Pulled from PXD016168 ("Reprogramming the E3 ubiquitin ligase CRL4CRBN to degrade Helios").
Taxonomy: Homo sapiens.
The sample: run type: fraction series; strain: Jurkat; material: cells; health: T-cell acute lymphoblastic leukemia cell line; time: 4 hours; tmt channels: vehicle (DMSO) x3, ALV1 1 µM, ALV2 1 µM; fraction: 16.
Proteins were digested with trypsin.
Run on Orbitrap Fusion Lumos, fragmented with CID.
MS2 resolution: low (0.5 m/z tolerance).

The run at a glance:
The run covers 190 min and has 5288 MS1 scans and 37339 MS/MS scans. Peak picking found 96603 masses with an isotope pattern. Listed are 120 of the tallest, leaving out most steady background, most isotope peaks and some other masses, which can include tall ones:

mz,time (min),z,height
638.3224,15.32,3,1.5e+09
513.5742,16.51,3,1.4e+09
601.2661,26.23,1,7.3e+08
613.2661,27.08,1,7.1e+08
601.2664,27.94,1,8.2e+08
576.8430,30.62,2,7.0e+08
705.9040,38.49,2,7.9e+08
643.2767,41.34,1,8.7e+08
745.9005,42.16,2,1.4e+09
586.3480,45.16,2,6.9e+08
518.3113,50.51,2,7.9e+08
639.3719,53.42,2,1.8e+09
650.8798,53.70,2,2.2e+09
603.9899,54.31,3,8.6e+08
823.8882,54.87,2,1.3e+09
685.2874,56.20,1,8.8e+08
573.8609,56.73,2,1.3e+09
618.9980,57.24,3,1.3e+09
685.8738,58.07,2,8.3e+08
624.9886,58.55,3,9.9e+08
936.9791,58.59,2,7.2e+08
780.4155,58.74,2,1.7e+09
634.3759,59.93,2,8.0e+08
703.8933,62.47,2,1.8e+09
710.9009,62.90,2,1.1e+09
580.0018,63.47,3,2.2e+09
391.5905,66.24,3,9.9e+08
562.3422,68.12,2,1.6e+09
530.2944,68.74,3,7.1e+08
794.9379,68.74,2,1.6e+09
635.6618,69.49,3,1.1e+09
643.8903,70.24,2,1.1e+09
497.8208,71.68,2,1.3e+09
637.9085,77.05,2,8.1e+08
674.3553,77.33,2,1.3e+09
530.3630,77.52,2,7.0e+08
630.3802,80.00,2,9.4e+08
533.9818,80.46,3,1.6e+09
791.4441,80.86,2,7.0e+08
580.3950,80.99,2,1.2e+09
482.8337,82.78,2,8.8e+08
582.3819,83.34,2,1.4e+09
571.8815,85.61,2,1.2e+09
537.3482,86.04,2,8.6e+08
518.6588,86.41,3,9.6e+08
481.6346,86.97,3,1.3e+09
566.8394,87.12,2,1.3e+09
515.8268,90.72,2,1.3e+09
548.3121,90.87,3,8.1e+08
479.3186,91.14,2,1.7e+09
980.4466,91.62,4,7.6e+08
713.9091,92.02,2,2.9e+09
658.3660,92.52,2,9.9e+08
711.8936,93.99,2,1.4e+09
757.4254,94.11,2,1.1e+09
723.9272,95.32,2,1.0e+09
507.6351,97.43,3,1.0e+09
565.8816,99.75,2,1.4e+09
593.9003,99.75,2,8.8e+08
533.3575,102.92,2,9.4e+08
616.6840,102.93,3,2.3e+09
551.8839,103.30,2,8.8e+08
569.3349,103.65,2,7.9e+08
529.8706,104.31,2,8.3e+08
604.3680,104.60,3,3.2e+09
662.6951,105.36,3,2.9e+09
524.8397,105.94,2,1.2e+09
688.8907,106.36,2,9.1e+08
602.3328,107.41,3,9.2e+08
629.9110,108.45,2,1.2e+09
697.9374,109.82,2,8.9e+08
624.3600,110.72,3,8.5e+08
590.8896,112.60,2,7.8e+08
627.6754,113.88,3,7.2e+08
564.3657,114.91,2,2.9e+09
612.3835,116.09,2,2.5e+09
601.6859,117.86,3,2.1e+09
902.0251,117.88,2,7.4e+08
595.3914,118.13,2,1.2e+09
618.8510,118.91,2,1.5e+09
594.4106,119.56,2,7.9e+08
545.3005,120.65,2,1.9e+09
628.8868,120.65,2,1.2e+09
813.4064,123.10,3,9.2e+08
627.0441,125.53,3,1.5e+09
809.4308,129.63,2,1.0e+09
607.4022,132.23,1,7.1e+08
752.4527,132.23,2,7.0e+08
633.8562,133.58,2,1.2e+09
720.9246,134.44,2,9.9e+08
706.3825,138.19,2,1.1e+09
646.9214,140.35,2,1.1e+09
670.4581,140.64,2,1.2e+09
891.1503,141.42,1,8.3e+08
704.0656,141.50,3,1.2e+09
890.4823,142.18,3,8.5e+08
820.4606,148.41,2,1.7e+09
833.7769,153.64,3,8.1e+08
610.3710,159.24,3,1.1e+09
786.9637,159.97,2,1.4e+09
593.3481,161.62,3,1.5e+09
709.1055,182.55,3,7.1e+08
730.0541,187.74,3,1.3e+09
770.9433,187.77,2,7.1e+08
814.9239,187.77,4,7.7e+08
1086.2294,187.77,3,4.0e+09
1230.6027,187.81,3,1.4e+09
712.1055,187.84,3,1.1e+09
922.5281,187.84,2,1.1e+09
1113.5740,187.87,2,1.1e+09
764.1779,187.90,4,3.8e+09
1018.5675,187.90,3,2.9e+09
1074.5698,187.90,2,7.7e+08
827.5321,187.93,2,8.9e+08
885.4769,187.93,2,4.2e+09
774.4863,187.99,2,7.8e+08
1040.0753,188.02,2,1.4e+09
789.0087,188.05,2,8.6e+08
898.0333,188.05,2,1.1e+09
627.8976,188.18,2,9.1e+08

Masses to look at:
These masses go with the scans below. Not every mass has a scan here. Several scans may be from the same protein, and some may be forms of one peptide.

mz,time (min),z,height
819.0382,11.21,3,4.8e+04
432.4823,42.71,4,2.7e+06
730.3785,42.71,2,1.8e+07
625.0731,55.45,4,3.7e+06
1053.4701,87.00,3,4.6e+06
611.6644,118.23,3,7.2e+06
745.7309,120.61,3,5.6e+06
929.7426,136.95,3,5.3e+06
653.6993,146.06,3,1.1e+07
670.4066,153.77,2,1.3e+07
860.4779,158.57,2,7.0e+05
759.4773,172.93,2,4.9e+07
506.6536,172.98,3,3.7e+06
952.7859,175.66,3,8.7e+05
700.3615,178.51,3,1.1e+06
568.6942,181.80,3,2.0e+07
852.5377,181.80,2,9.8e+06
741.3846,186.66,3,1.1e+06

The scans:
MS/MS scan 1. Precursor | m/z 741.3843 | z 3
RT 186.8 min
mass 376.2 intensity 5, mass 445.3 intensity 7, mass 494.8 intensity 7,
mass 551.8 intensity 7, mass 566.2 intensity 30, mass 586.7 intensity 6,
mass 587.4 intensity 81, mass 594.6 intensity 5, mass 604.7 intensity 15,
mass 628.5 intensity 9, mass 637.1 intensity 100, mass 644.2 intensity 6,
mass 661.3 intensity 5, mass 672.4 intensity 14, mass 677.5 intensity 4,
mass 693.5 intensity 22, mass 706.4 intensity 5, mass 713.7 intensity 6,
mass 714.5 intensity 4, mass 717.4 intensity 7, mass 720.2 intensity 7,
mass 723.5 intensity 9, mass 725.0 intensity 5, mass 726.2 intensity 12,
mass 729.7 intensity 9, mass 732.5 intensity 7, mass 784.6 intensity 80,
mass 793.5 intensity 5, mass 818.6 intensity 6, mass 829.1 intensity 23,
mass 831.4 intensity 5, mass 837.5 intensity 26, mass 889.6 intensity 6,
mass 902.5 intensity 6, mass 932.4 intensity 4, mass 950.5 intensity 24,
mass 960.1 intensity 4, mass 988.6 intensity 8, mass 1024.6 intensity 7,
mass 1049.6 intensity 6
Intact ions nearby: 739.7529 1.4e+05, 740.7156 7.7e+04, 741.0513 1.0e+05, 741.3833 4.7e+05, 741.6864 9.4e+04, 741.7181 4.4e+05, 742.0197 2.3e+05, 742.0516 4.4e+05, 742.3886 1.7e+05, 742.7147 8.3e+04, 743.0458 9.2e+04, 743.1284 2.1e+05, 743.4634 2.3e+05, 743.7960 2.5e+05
Peptide call: [+229.1629]-QM[+15.9949]AEIAVNAVLTVADM[+15.9949]ER [90%]
From: T-complex protein 1 subunit epsilon (CCT5, P48643)
Annotation:
- y4+, 566.2
- b9++, 587.4
- b10++, 637.1
- b11++, 693.5
- b13-H2O++, 784.6
- b13++, 793.5
- b5+, 818.6
- b14++, 829.1
- y7+, 837.5
- b6+, 889.6
- y8+, 950.5
- b16++, 960.1
- b7+, 988.6
- b17++, 1024.6
- y9+, 1049.6

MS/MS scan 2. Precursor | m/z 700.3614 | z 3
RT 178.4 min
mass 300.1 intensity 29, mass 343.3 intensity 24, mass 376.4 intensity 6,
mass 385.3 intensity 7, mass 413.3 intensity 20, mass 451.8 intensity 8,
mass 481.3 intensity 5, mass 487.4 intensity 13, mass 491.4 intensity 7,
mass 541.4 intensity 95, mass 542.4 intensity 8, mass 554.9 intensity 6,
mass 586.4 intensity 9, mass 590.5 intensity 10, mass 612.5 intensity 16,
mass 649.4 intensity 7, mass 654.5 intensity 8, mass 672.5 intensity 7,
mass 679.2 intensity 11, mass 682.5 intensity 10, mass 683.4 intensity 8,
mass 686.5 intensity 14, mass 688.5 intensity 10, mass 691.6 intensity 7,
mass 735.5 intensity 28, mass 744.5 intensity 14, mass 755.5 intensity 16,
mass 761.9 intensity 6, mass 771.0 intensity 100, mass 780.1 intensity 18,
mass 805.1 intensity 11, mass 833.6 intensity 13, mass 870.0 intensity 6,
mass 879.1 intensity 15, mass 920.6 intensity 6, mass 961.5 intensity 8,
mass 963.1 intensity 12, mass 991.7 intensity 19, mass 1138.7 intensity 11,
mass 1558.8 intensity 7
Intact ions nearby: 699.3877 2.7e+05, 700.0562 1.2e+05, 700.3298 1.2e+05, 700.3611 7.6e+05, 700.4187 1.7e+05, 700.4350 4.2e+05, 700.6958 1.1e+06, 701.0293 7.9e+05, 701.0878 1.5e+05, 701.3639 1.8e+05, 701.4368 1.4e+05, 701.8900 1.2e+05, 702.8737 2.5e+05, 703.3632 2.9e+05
Peptide call: [+229.1629]-LTLEFSAFDM[+15.9949]SAPTPAR [99%]
From: Ubiquitin-like modifier-activating enzyme ATG7 (ATG7, O95352)
Annotation:
- y3+, 343.3
- y9++, 481.3
- y5+, 541.4
- y5+ 13C, 542.4
- y10++, 554.9
- y11++, 590.5
- y6+, 612.5
- y7-NH3+, 682.5
- b4+, 686.5
- b11-H2O++, 735.5
- b11++, 744.5
- b12-H2O++, 771.0
- b12++, 780.1
- b5+, 833.6
- y16++ or b14++, 879.1
- b6+, 920.6
- y9+, 961.5
- b16++, 963.1
- b7+, 991.7
- b8+, 1138.7
- b12+, 1558.8

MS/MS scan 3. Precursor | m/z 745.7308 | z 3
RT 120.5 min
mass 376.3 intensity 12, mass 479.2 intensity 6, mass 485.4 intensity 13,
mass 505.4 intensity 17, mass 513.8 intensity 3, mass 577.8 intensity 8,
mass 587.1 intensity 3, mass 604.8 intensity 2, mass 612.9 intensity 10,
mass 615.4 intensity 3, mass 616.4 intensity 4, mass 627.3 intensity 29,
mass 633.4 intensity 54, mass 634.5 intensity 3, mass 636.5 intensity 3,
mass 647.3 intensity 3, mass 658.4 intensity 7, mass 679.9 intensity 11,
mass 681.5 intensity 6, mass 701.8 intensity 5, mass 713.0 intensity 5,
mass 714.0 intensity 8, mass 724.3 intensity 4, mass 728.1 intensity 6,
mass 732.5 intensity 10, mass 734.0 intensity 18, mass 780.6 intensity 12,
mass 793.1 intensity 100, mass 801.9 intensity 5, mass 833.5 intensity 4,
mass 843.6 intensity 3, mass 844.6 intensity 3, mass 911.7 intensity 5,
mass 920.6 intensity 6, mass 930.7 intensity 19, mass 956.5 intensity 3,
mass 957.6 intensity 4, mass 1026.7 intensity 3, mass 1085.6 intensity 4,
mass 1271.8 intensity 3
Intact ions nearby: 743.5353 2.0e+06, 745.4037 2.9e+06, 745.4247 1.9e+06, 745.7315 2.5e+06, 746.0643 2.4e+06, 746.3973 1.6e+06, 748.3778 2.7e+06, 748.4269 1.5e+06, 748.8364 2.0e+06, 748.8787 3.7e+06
Peptide call: [+229.1629]-GVVPVVMDC[+57.0215]ESTVQEK[+229.1629] [99%]
From: Condensin-2 complex subunit D3 (NCAPD3, P42695)
Annotation:
- y1+, 376.3
- b3+, 485.4
- y2+, 505.4
- b8++, 513.8
- y3-H2O+, 615.4
- y3-NH3+, 616.4
- y3+, 633.4
- y3+ 13C, 634.5
- b10++, 658.4
- b5+, 681.5
- y4+, 732.5
- b6+, 780.6
- b13-H2O++, 793.1
- b13++, 801.9
- y5+, 833.5
- b7+, 911.7
- y6+, 920.6
- b15++, 930.7
- b8+, 1026.7

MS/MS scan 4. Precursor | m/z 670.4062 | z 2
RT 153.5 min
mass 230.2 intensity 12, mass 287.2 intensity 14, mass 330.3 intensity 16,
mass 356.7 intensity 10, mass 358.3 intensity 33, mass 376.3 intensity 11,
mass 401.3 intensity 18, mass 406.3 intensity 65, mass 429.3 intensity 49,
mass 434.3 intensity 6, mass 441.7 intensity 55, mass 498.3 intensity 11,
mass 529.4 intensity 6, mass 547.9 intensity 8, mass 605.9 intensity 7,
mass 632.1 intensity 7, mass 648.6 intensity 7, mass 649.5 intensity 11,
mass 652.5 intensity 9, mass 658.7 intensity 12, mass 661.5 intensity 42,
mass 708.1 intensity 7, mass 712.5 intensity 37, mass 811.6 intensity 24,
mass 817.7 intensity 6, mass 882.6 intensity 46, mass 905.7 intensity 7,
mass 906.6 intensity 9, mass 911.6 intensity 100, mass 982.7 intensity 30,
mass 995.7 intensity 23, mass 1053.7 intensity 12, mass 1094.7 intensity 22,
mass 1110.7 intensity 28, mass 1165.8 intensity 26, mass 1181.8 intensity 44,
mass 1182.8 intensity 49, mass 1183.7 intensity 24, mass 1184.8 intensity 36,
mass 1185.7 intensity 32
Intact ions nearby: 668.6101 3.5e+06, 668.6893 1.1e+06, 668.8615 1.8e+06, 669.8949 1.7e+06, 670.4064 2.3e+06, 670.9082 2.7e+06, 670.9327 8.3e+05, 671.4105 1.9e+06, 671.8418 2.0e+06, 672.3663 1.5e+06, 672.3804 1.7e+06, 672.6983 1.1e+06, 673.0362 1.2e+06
Peptide call: [+229.1629]-GAAPWVALVAR [99%]
From: E3 ubiquitin-protein ligase RNF149 (RNF149, Q8NC42)
Annotation:
- b1+, 287.2
- a2+, 330.3
- b2+, 358.3
- a3+, 401.3
- b3+, 429.3
- a4+, 498.3
- y5+, 529.4
- precursor-H2O++, 661.5
- b5+, 712.5
- b6+, 811.6
- b7+, 882.6
- y8+, 911.6
- y9+, 982.7
- b8+, 995.7
- y10+, 1053.7
- b9+, 1094.7
- b10+, 1165.8

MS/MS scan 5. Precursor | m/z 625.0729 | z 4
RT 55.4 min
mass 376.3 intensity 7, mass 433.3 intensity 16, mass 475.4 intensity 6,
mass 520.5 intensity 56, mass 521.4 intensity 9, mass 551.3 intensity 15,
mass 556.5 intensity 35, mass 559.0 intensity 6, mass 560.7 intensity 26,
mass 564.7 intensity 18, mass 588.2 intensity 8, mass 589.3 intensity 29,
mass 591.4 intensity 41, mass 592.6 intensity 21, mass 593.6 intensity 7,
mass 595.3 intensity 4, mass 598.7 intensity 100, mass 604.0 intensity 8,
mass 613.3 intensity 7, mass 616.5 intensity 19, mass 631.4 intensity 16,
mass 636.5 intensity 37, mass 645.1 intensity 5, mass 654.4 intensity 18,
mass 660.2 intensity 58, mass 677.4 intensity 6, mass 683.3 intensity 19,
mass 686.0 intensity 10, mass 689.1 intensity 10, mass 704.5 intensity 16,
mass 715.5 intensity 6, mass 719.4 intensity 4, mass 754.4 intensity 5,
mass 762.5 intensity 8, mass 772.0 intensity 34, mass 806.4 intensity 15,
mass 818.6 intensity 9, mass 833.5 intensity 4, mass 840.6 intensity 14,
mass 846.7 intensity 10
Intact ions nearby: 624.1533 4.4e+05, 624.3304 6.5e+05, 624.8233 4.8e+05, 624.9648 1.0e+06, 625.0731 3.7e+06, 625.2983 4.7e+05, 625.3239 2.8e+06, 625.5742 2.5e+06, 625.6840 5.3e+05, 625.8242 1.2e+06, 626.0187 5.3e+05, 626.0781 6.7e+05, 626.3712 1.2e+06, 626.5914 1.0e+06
Peptide call: [+229.1629]-SSPSMSPSHGMNIHNLASGK[+229.1629] [99%]
From: Ran-binding protein 9 (RANBP9, Q96S59)
Annotation:
- y2+, 433.3
- y3+, 520.5
- y3+ 13C, 521.4
- b14+++, 560.7
- y14+++ or b9++, 564.7
- y4+, 591.4
- b15+++, 598.7
- b16+++, 636.5
- b17+++, 660.2
- y11++, 686.0
- y5+, 704.5
- b12++, 715.5
- b5+, 719.4
- y12++, 754.4
- b13++, 772.0
- b6+, 806.4
- y6+, 818.6
- b14++, 840.6
- y14++, 846.7

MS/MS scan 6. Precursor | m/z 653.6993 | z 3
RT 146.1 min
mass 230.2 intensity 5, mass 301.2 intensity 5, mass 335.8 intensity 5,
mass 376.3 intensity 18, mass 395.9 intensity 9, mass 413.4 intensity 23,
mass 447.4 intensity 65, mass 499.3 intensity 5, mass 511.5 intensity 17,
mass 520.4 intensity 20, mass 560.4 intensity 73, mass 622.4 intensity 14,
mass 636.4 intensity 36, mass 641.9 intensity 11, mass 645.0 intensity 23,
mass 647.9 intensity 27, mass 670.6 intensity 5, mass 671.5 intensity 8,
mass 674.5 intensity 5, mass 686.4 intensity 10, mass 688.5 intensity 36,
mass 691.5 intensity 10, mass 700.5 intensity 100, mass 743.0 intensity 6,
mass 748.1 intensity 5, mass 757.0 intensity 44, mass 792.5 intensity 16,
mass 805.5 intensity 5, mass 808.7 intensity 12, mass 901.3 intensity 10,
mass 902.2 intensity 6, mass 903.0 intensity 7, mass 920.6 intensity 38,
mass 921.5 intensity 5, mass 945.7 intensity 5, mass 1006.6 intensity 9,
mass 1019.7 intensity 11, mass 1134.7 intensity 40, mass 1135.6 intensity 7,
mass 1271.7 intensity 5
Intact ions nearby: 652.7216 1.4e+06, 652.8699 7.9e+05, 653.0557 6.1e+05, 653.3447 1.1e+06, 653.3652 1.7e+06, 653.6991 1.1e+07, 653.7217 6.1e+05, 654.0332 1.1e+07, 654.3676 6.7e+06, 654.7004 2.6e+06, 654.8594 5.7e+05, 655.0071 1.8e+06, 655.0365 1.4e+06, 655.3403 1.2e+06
Peptide call: [+229.1629]-ILSMMDVDHQIAK[+229.1629] [99%]
From: T-complex protein 1 subunit epsilon (CCT5, P48643)
Annotation:
- y1+, 376.3
- y5++, 413.4
- y2+, 447.4
- y7-H2O++, 511.5
- y7++, 520.4
- y3+, 560.4
- b9++, 636.4
- precursor-H2O+++, 647.9
- y4-H2O+, 670.6
- y4-NH3+, 671.5
- b4+, 674.5
- y4+, 688.5
- b10-H2O++, 691.5
- b10++, 700.5
- b11-H2O++, 748.1
- b11++, 757.0
- b12++, 792.5
- b5+, 805.5
- b6+, 920.6
- b6+ 13C, 921.5
- b7+, 1019.7
- b8+, 1134.7
- b8+ 13C, 1135.6
- b9+, 1271.7

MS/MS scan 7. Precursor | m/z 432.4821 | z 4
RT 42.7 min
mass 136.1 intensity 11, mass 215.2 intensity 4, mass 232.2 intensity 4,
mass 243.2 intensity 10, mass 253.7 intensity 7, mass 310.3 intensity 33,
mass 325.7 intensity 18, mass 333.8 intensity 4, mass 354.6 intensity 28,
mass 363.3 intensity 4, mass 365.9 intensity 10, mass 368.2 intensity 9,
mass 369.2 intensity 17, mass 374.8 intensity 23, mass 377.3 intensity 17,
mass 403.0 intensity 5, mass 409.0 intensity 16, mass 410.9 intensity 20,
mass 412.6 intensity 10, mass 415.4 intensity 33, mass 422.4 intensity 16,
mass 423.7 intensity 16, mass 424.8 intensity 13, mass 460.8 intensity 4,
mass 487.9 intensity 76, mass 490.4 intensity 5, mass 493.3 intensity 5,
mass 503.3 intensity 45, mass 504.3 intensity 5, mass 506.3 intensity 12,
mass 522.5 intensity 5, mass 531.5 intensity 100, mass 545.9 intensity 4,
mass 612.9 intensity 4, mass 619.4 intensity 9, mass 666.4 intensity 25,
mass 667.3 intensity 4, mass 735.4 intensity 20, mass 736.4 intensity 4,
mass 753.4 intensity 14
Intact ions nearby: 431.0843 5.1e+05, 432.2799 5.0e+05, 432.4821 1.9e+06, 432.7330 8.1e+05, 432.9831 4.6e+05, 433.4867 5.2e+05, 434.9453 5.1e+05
Peptide call: [+229.1629]-GTDYSILEIHHGR [99%]
From: Protocadherin Fat 1 (FAT1, Q14517)
Annotation:
- Y immonium, 136.1
- y2-NH3+, 215.2
- y2+, 232.2
- y4++, 253.7
- y5++, 310.3
- y8+++, 325.7
- y9+++, 354.6
- y6-H2O++, 365.9
- y3+, 369.2
- y6++, 374.8
- b5++, 377.3
- y10+++, 409.0
- y7-H2O++, 422.4
- y8++, 487.9
- b7++, 490.4
- b3+, 503.3
- b3+ 13C, 504.3
- y4+, 506.3
- y9++, 531.5
- b8-H2O++, 545.9
- y10++, 612.9
- y5+, 619.4
- b4+, 666.4
- b4+ 13C, 667.3
- b5-H2O+, 735.4
- b5-H2O+ 13C, 736.4
- b5+, 753.4

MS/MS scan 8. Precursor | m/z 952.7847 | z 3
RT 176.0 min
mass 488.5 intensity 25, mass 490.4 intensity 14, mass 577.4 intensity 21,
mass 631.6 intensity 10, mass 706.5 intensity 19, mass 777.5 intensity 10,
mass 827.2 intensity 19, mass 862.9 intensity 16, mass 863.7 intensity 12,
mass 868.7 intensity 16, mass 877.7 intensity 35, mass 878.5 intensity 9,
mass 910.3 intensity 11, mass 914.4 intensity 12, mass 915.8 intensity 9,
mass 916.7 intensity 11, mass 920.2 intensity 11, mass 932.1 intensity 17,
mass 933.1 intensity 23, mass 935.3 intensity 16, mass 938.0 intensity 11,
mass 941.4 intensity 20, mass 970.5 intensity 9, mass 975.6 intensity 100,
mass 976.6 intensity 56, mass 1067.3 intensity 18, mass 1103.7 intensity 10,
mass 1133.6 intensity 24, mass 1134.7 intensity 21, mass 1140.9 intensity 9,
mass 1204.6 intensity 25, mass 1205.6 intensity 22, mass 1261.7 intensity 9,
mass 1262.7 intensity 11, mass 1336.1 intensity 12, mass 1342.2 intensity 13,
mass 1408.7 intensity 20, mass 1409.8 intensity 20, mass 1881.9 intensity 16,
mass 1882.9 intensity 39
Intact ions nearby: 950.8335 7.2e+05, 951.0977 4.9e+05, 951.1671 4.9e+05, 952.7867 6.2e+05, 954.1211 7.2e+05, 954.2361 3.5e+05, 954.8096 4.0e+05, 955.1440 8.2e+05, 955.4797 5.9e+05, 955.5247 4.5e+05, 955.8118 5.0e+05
Peptide call: [+229.1629]-FYFN[-17.0265]GEYAGFDETQPTAESGGK[+229.1629] [65%]
From: Phosphoserine phosphatase (PSPH, P78330), if the peptide is right
Annotation:
- y8++, 488.5
- y3+, 490.4
- y4+, 577.4
- b9++, 631.6
- y5+, 706.5
- y6+, 777.5
- y14++ or b12++, 827.2
- b13-H2O++, 868.7
- b13++, 877.7
- y7+, 878.5
- y16-H2O++, 935.3
- b14++, 941.4
- b6+, 970.5
- y8+, 975.6
- y8+ 13C, 976.6
- b17-H2O++, 1067.3
- y9+, 1103.7
- b7+, 1133.6
- b7+ 13C, 1134.7
- b18++, 1140.9
- b8+ or y10+, 1204.6
- b9+, 1261.7
- b10+, 1408.7
- b10+ 13C, 1409.8
- b14+, 1881.9

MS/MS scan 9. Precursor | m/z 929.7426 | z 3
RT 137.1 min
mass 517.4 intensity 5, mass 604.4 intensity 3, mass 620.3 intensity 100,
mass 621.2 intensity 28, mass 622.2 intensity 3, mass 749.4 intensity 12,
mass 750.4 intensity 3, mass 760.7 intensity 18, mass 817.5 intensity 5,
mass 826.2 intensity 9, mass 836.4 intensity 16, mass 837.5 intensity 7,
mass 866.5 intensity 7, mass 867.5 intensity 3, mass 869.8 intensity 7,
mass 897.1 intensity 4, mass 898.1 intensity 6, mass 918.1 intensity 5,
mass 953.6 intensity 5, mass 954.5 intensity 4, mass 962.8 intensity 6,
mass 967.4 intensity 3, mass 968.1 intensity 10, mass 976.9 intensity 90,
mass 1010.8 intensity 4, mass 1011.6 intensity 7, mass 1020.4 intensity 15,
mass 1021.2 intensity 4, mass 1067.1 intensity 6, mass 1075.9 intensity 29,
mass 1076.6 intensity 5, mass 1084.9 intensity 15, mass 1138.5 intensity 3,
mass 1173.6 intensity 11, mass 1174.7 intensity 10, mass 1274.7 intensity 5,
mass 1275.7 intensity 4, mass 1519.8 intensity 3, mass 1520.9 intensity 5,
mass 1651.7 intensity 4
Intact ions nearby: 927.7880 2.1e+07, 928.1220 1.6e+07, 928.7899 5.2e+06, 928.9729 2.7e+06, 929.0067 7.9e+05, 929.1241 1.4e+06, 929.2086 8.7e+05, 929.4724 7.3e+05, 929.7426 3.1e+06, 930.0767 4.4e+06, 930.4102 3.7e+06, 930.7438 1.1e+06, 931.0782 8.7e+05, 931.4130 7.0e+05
Peptide call: [+229.1629]-TSVSDFSGYTNMMSDVSEPC[+57.0215]STR [99%]
From: Zinc finger protein 281 (ZNF281, Q9Y2X9)
Annotation:
- b3+, 517.4
- b4+, 604.4
- y5+, 620.3
- y5+ 13C, 621.2
- y6+, 749.4
- y6+ 13C, 750.4
- b12++, 760.7
- b13++, 826.2
- y7+, 836.4
- y7+ 13C, 837.5
- b6+, 866.5
- b6+ 13C, 867.5
- b7+, 953.6
- b7+ 13C, 954.5
- b16++, 976.9
- b17++, 1020.4
- b18-H2O++ or b18-NH3++, 1075.9
- b18++, 1084.9
- b9+, 1173.6
- b10+, 1274.7
- b10+ 13C, 1275.7
- b12+, 1519.8

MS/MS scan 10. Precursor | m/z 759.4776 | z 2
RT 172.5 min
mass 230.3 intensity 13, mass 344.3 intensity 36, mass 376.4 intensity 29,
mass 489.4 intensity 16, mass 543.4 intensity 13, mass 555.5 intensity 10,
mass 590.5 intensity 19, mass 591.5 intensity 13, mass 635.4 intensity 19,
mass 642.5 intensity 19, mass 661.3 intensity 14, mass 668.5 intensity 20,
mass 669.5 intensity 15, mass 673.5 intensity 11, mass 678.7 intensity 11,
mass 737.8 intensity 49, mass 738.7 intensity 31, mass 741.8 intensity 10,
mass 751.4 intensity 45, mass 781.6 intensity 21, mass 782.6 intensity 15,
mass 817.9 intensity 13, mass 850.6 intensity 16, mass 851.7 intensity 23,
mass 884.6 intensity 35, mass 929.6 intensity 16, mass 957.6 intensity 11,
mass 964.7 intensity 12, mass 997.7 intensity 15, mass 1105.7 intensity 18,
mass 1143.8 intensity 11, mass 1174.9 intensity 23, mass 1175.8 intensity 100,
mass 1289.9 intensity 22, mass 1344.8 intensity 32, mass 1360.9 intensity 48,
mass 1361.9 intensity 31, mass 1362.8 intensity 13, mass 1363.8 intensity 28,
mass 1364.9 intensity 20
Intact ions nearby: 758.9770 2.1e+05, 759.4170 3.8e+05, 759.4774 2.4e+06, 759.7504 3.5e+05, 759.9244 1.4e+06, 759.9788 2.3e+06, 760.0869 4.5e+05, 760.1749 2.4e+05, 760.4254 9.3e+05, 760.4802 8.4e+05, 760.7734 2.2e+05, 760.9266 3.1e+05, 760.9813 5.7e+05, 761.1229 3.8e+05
Peptide call: [+229.1629]-NPNLLFTLK[+229.1629] [99%]
From: Ran-binding protein 9 (RANBP9, Q96S59)
Annotation:
- b1+, 344.3
- y1+, 376.4
- y2+, 489.4
- b3+, 555.5
- y3+, 590.5
- b4+, 668.5
- precursor-NH3++, 751.4
- b5+, 781.6
- y5+, 850.6
- y8+, 1174.9

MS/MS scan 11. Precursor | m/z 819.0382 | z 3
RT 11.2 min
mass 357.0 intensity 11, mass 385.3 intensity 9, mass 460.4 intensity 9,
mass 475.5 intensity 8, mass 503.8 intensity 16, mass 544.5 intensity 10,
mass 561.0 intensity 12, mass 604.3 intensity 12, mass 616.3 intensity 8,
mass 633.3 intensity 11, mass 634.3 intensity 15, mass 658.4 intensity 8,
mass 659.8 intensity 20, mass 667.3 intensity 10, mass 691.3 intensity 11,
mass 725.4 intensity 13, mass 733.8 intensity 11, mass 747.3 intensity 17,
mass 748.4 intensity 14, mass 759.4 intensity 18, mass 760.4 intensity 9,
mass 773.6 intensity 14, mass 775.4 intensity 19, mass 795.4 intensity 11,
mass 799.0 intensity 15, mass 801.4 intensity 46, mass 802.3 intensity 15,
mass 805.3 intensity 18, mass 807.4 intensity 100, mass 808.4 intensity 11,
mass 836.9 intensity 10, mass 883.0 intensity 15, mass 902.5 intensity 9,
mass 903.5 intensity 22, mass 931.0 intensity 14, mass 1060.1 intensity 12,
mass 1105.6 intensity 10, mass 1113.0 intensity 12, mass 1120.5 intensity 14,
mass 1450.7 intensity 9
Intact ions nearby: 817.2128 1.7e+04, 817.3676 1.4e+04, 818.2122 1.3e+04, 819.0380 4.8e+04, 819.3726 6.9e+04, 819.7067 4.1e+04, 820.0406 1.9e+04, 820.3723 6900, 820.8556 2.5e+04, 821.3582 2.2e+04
Peptide call: [+229.1629]-LSGGGGTGSSGGSGSGGGGSGGGGGGGSSGR [90%]
From: Zinc finger protein 281 (ZNF281, Q9Y2X9)
Annotation:
- y13++, 475.5
- y14++, 503.8
- b4+, 544.5
- y16++, 561.0
- y17++, 604.3
- y8-H2O+, 616.3
- y8+, 634.3
- b6+, 658.4
- y19-H2O++, 667.3
- y9+, 691.3
- b17++, 725.4
- y10+, 748.4
- b7+, 759.4
- b7+ 13C, 760.4
- b19-H2O++, 773.6
- y11+, 805.3
- b22++, 883.0
- b23-H2O++, 902.5
- b9+, 903.5
- b24-H2O++, 931.0
- b28-H2O++, 1060.1
- y16+, 1120.5

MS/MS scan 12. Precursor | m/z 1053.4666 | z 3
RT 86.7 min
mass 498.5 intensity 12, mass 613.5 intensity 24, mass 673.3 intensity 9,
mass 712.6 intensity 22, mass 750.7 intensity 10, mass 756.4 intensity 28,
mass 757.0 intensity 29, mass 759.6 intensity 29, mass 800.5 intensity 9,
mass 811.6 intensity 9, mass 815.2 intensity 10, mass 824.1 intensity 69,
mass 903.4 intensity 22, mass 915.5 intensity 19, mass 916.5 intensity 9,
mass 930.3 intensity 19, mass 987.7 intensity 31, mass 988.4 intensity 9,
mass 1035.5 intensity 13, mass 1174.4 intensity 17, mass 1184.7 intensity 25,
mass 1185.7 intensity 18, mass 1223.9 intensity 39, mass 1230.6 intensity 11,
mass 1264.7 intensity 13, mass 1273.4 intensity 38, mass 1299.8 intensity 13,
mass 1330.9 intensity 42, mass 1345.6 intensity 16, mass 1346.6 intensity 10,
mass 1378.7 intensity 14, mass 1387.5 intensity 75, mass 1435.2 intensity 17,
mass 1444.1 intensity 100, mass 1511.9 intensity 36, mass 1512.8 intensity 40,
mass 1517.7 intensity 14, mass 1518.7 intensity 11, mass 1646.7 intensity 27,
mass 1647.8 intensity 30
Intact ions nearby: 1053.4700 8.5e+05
Peptide call: none found

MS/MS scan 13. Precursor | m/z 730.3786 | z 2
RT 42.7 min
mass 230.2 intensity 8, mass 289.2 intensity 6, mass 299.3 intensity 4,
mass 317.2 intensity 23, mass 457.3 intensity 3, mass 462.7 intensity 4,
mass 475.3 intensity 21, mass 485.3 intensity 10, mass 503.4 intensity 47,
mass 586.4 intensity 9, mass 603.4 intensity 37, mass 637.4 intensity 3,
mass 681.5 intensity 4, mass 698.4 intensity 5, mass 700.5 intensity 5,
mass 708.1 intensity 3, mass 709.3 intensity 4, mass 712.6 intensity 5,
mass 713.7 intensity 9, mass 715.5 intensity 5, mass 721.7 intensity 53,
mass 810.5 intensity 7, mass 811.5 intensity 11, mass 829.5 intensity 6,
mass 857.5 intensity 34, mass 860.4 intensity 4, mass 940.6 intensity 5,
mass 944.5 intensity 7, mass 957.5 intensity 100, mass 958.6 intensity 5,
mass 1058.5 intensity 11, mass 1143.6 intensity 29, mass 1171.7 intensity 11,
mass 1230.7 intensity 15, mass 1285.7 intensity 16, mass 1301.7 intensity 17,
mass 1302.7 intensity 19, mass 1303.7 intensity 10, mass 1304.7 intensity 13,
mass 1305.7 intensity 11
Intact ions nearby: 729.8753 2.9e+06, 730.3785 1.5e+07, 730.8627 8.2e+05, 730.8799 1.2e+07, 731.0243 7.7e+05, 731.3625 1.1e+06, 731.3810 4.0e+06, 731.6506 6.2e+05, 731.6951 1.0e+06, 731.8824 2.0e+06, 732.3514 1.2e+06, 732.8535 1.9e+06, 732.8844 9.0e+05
Peptide call: [+229.1629]-SWPQESNLNR [99%]
From: Condensin-2 complex subunit D3 (NCAPD3, P42695)
Annotation:
- y2+, 289.2
- b1+, 317.2
- a2+, 475.3
- b2-H2O+, 485.3
- b2+, 503.4
- y5-NH3+, 586.4
- y5+, 603.4
- a4+, 700.5
- y6-NH3+, 715.5
- precursor-H2O++, 721.7
- a5+, 829.5
- b5+, 857.5
- y7+, 860.4
- y8-NH3+, 940.6
- b6+, 944.5
- y8+, 957.5
- y8+ 13C, 958.6
- b7+, 1058.5
- y9+, 1143.6
- b8+, 1171.7
- b9+, 1285.7

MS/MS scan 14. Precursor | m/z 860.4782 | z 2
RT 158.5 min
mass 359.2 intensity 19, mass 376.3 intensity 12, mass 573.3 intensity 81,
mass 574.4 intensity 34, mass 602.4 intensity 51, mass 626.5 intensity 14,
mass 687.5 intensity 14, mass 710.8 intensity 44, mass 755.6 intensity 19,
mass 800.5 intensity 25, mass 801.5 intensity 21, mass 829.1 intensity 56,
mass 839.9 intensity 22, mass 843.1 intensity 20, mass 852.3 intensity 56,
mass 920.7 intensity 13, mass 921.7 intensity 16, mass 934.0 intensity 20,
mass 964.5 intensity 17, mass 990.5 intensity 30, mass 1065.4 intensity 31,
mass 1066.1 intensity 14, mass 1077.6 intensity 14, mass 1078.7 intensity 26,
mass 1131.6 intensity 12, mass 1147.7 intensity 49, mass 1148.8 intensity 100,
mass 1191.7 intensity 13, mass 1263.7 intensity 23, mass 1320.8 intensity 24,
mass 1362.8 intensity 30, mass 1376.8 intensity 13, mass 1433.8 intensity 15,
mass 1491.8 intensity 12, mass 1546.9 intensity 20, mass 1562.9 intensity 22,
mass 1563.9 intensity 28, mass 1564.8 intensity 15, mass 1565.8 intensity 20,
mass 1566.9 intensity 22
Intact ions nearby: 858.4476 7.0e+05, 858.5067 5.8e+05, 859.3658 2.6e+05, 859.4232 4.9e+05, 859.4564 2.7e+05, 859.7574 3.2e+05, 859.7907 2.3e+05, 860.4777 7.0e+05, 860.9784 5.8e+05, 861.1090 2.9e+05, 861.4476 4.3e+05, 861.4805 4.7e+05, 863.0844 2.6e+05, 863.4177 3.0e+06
Peptide call: [+229.1629]-EVDNLYNIEILR [90%]
From: Borealin (CDCA8, Q53HL2)
Annotation:
- b1+, 359.2
- b3+, 573.3
- b3+ 13C, 574.4
- y5-NH3+, 626.5
- b4+, 687.5
- b5+, 800.5
- y7+, 920.7
- b7+, 1077.6
- y9+, 1147.7

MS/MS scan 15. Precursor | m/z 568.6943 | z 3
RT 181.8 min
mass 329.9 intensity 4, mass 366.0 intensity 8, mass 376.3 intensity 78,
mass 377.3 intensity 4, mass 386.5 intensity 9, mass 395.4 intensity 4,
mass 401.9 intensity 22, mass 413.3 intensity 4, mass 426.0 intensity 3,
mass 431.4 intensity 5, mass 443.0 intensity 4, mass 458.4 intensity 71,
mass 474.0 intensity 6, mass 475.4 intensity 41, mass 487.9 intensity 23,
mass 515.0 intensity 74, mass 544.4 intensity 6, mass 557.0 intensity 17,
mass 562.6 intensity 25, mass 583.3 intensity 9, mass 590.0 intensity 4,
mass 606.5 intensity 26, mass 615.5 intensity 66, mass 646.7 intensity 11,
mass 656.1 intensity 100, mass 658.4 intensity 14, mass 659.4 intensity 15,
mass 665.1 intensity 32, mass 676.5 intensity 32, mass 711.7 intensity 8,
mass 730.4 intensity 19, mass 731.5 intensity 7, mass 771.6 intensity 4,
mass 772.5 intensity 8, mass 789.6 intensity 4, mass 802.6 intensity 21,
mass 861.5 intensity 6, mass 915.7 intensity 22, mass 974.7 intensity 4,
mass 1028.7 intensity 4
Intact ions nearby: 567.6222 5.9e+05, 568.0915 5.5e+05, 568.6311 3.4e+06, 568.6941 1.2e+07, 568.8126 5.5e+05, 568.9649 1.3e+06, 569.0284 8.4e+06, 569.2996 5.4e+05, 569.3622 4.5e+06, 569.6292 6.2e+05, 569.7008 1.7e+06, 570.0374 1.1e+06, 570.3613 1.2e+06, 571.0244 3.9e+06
Peptide call: [+229.1629]-SLSTIAILNSVK[+229.1629] [99%]
From: Condensin-2 complex subunit D3 (NCAPD3, P42695)
Annotation:
- y1+, 376.3
- y1+ 13C, 377.3
- y5++, 395.4
- b6++, 401.9
- y6-H2O++, 443.0
- b7++, 458.4
- y2+, 475.4
- b8++, 515.0
- b10-H2O++, 606.5
- b10++, 615.5
- b11-H2O++, 656.1
- y4-H2O+, 658.4
- y4-NH3+, 659.4
- b11++, 665.1
- y4+, 676.5
- y5-H2O+, 771.6
- y5-NH3+, 772.5
- y5+, 789.6
- b6+, 802.6
- b7+, 915.7
- b8+, 1028.7

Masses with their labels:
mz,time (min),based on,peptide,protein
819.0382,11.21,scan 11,[+229.1629]-LSGGGGTGSSGGSGSGGGGSGGGGGGGSSGR,ZNF281
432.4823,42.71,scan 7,[+229.1629]-GTDYSILEIHHGR,FAT1
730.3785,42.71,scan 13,[+229.1629]-SWPQESNLNR,NCAPD3
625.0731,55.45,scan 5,[+229.1629]-SSPSMSPSHGMNIHNLASGK[+229.1629],RANBP9
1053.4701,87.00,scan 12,unlabelled,-
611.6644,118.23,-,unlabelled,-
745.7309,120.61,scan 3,[+229.1629]-GVVPVVMDC[+57.0215]ESTVQEK[+229.1629],NCAPD3
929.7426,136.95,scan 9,[+229.1629]-TSVSDFSGYTNMMSDVSEPC[+57.0215]STR,ZNF281
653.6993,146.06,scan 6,[+229.1629]-ILSMMDVDHQIAK[+229.1629],CCT5
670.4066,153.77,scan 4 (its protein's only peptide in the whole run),[+229.1629]-GAAPWVALVAR,RNF149 (rests on one peptide)
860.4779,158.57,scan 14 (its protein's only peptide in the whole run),[+229.1629]-EVDNLYNIEILR,CDCA8 (rests on one peptide)
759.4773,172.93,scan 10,[+229.1629]-NPNLLFTLK[+229.1629],RANBP9
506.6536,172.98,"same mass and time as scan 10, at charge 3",[+229.1629]-NPNLLFTLK[+229.1629],RANBP9
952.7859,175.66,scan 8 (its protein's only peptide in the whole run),[+229.1629]-FYFN[-17.0265]GEYAGFDETQPTAESGGK[+229.1629] (uncertain),"PSPH, if the peptide is right (rests on one peptide)"
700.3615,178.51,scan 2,[+229.1629]-LTLEFSAFDM[+15.9949]SAPTPAR,ATG7
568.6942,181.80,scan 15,[+229.1629]-SLSTIAILNSVK[+229.1629],NCAPD3
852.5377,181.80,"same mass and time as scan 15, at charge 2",[+229.1629]-SLSTIAILNSVK[+229.1629],NCAPD3
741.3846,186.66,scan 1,[+229.1629]-QM[+15.9949]AEIAVNAVLTVADM[+15.9949]ER,CCT5

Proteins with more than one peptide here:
- Scans 1 and 6: 2 peptides of T-complex protein 1 subunit epsilon (CCT5, P48643). These scans cover residues 77-89 and 184-201 of its 541 residues.
- Scans 3, 13 and 15: 3 peptides of Condensin-2 complex subunit D3 (NCAPD3, P42695). These scans cover residues 150-159, 623-638 and 1348-1359 of its 1498 residues.
- Scans 5 and 10: 2 peptides of Ran-binding protein 9 (RANBP9, Q96S59). These scans cover residues 437-445 and 482-501 of its 729 residues.
- Scans 9 and 11: 2 peptides of Zinc finger protein 281 (ZNF281, Q9Y2X9). These scans cover residues 8-38 and 863-885 of its 895 residues.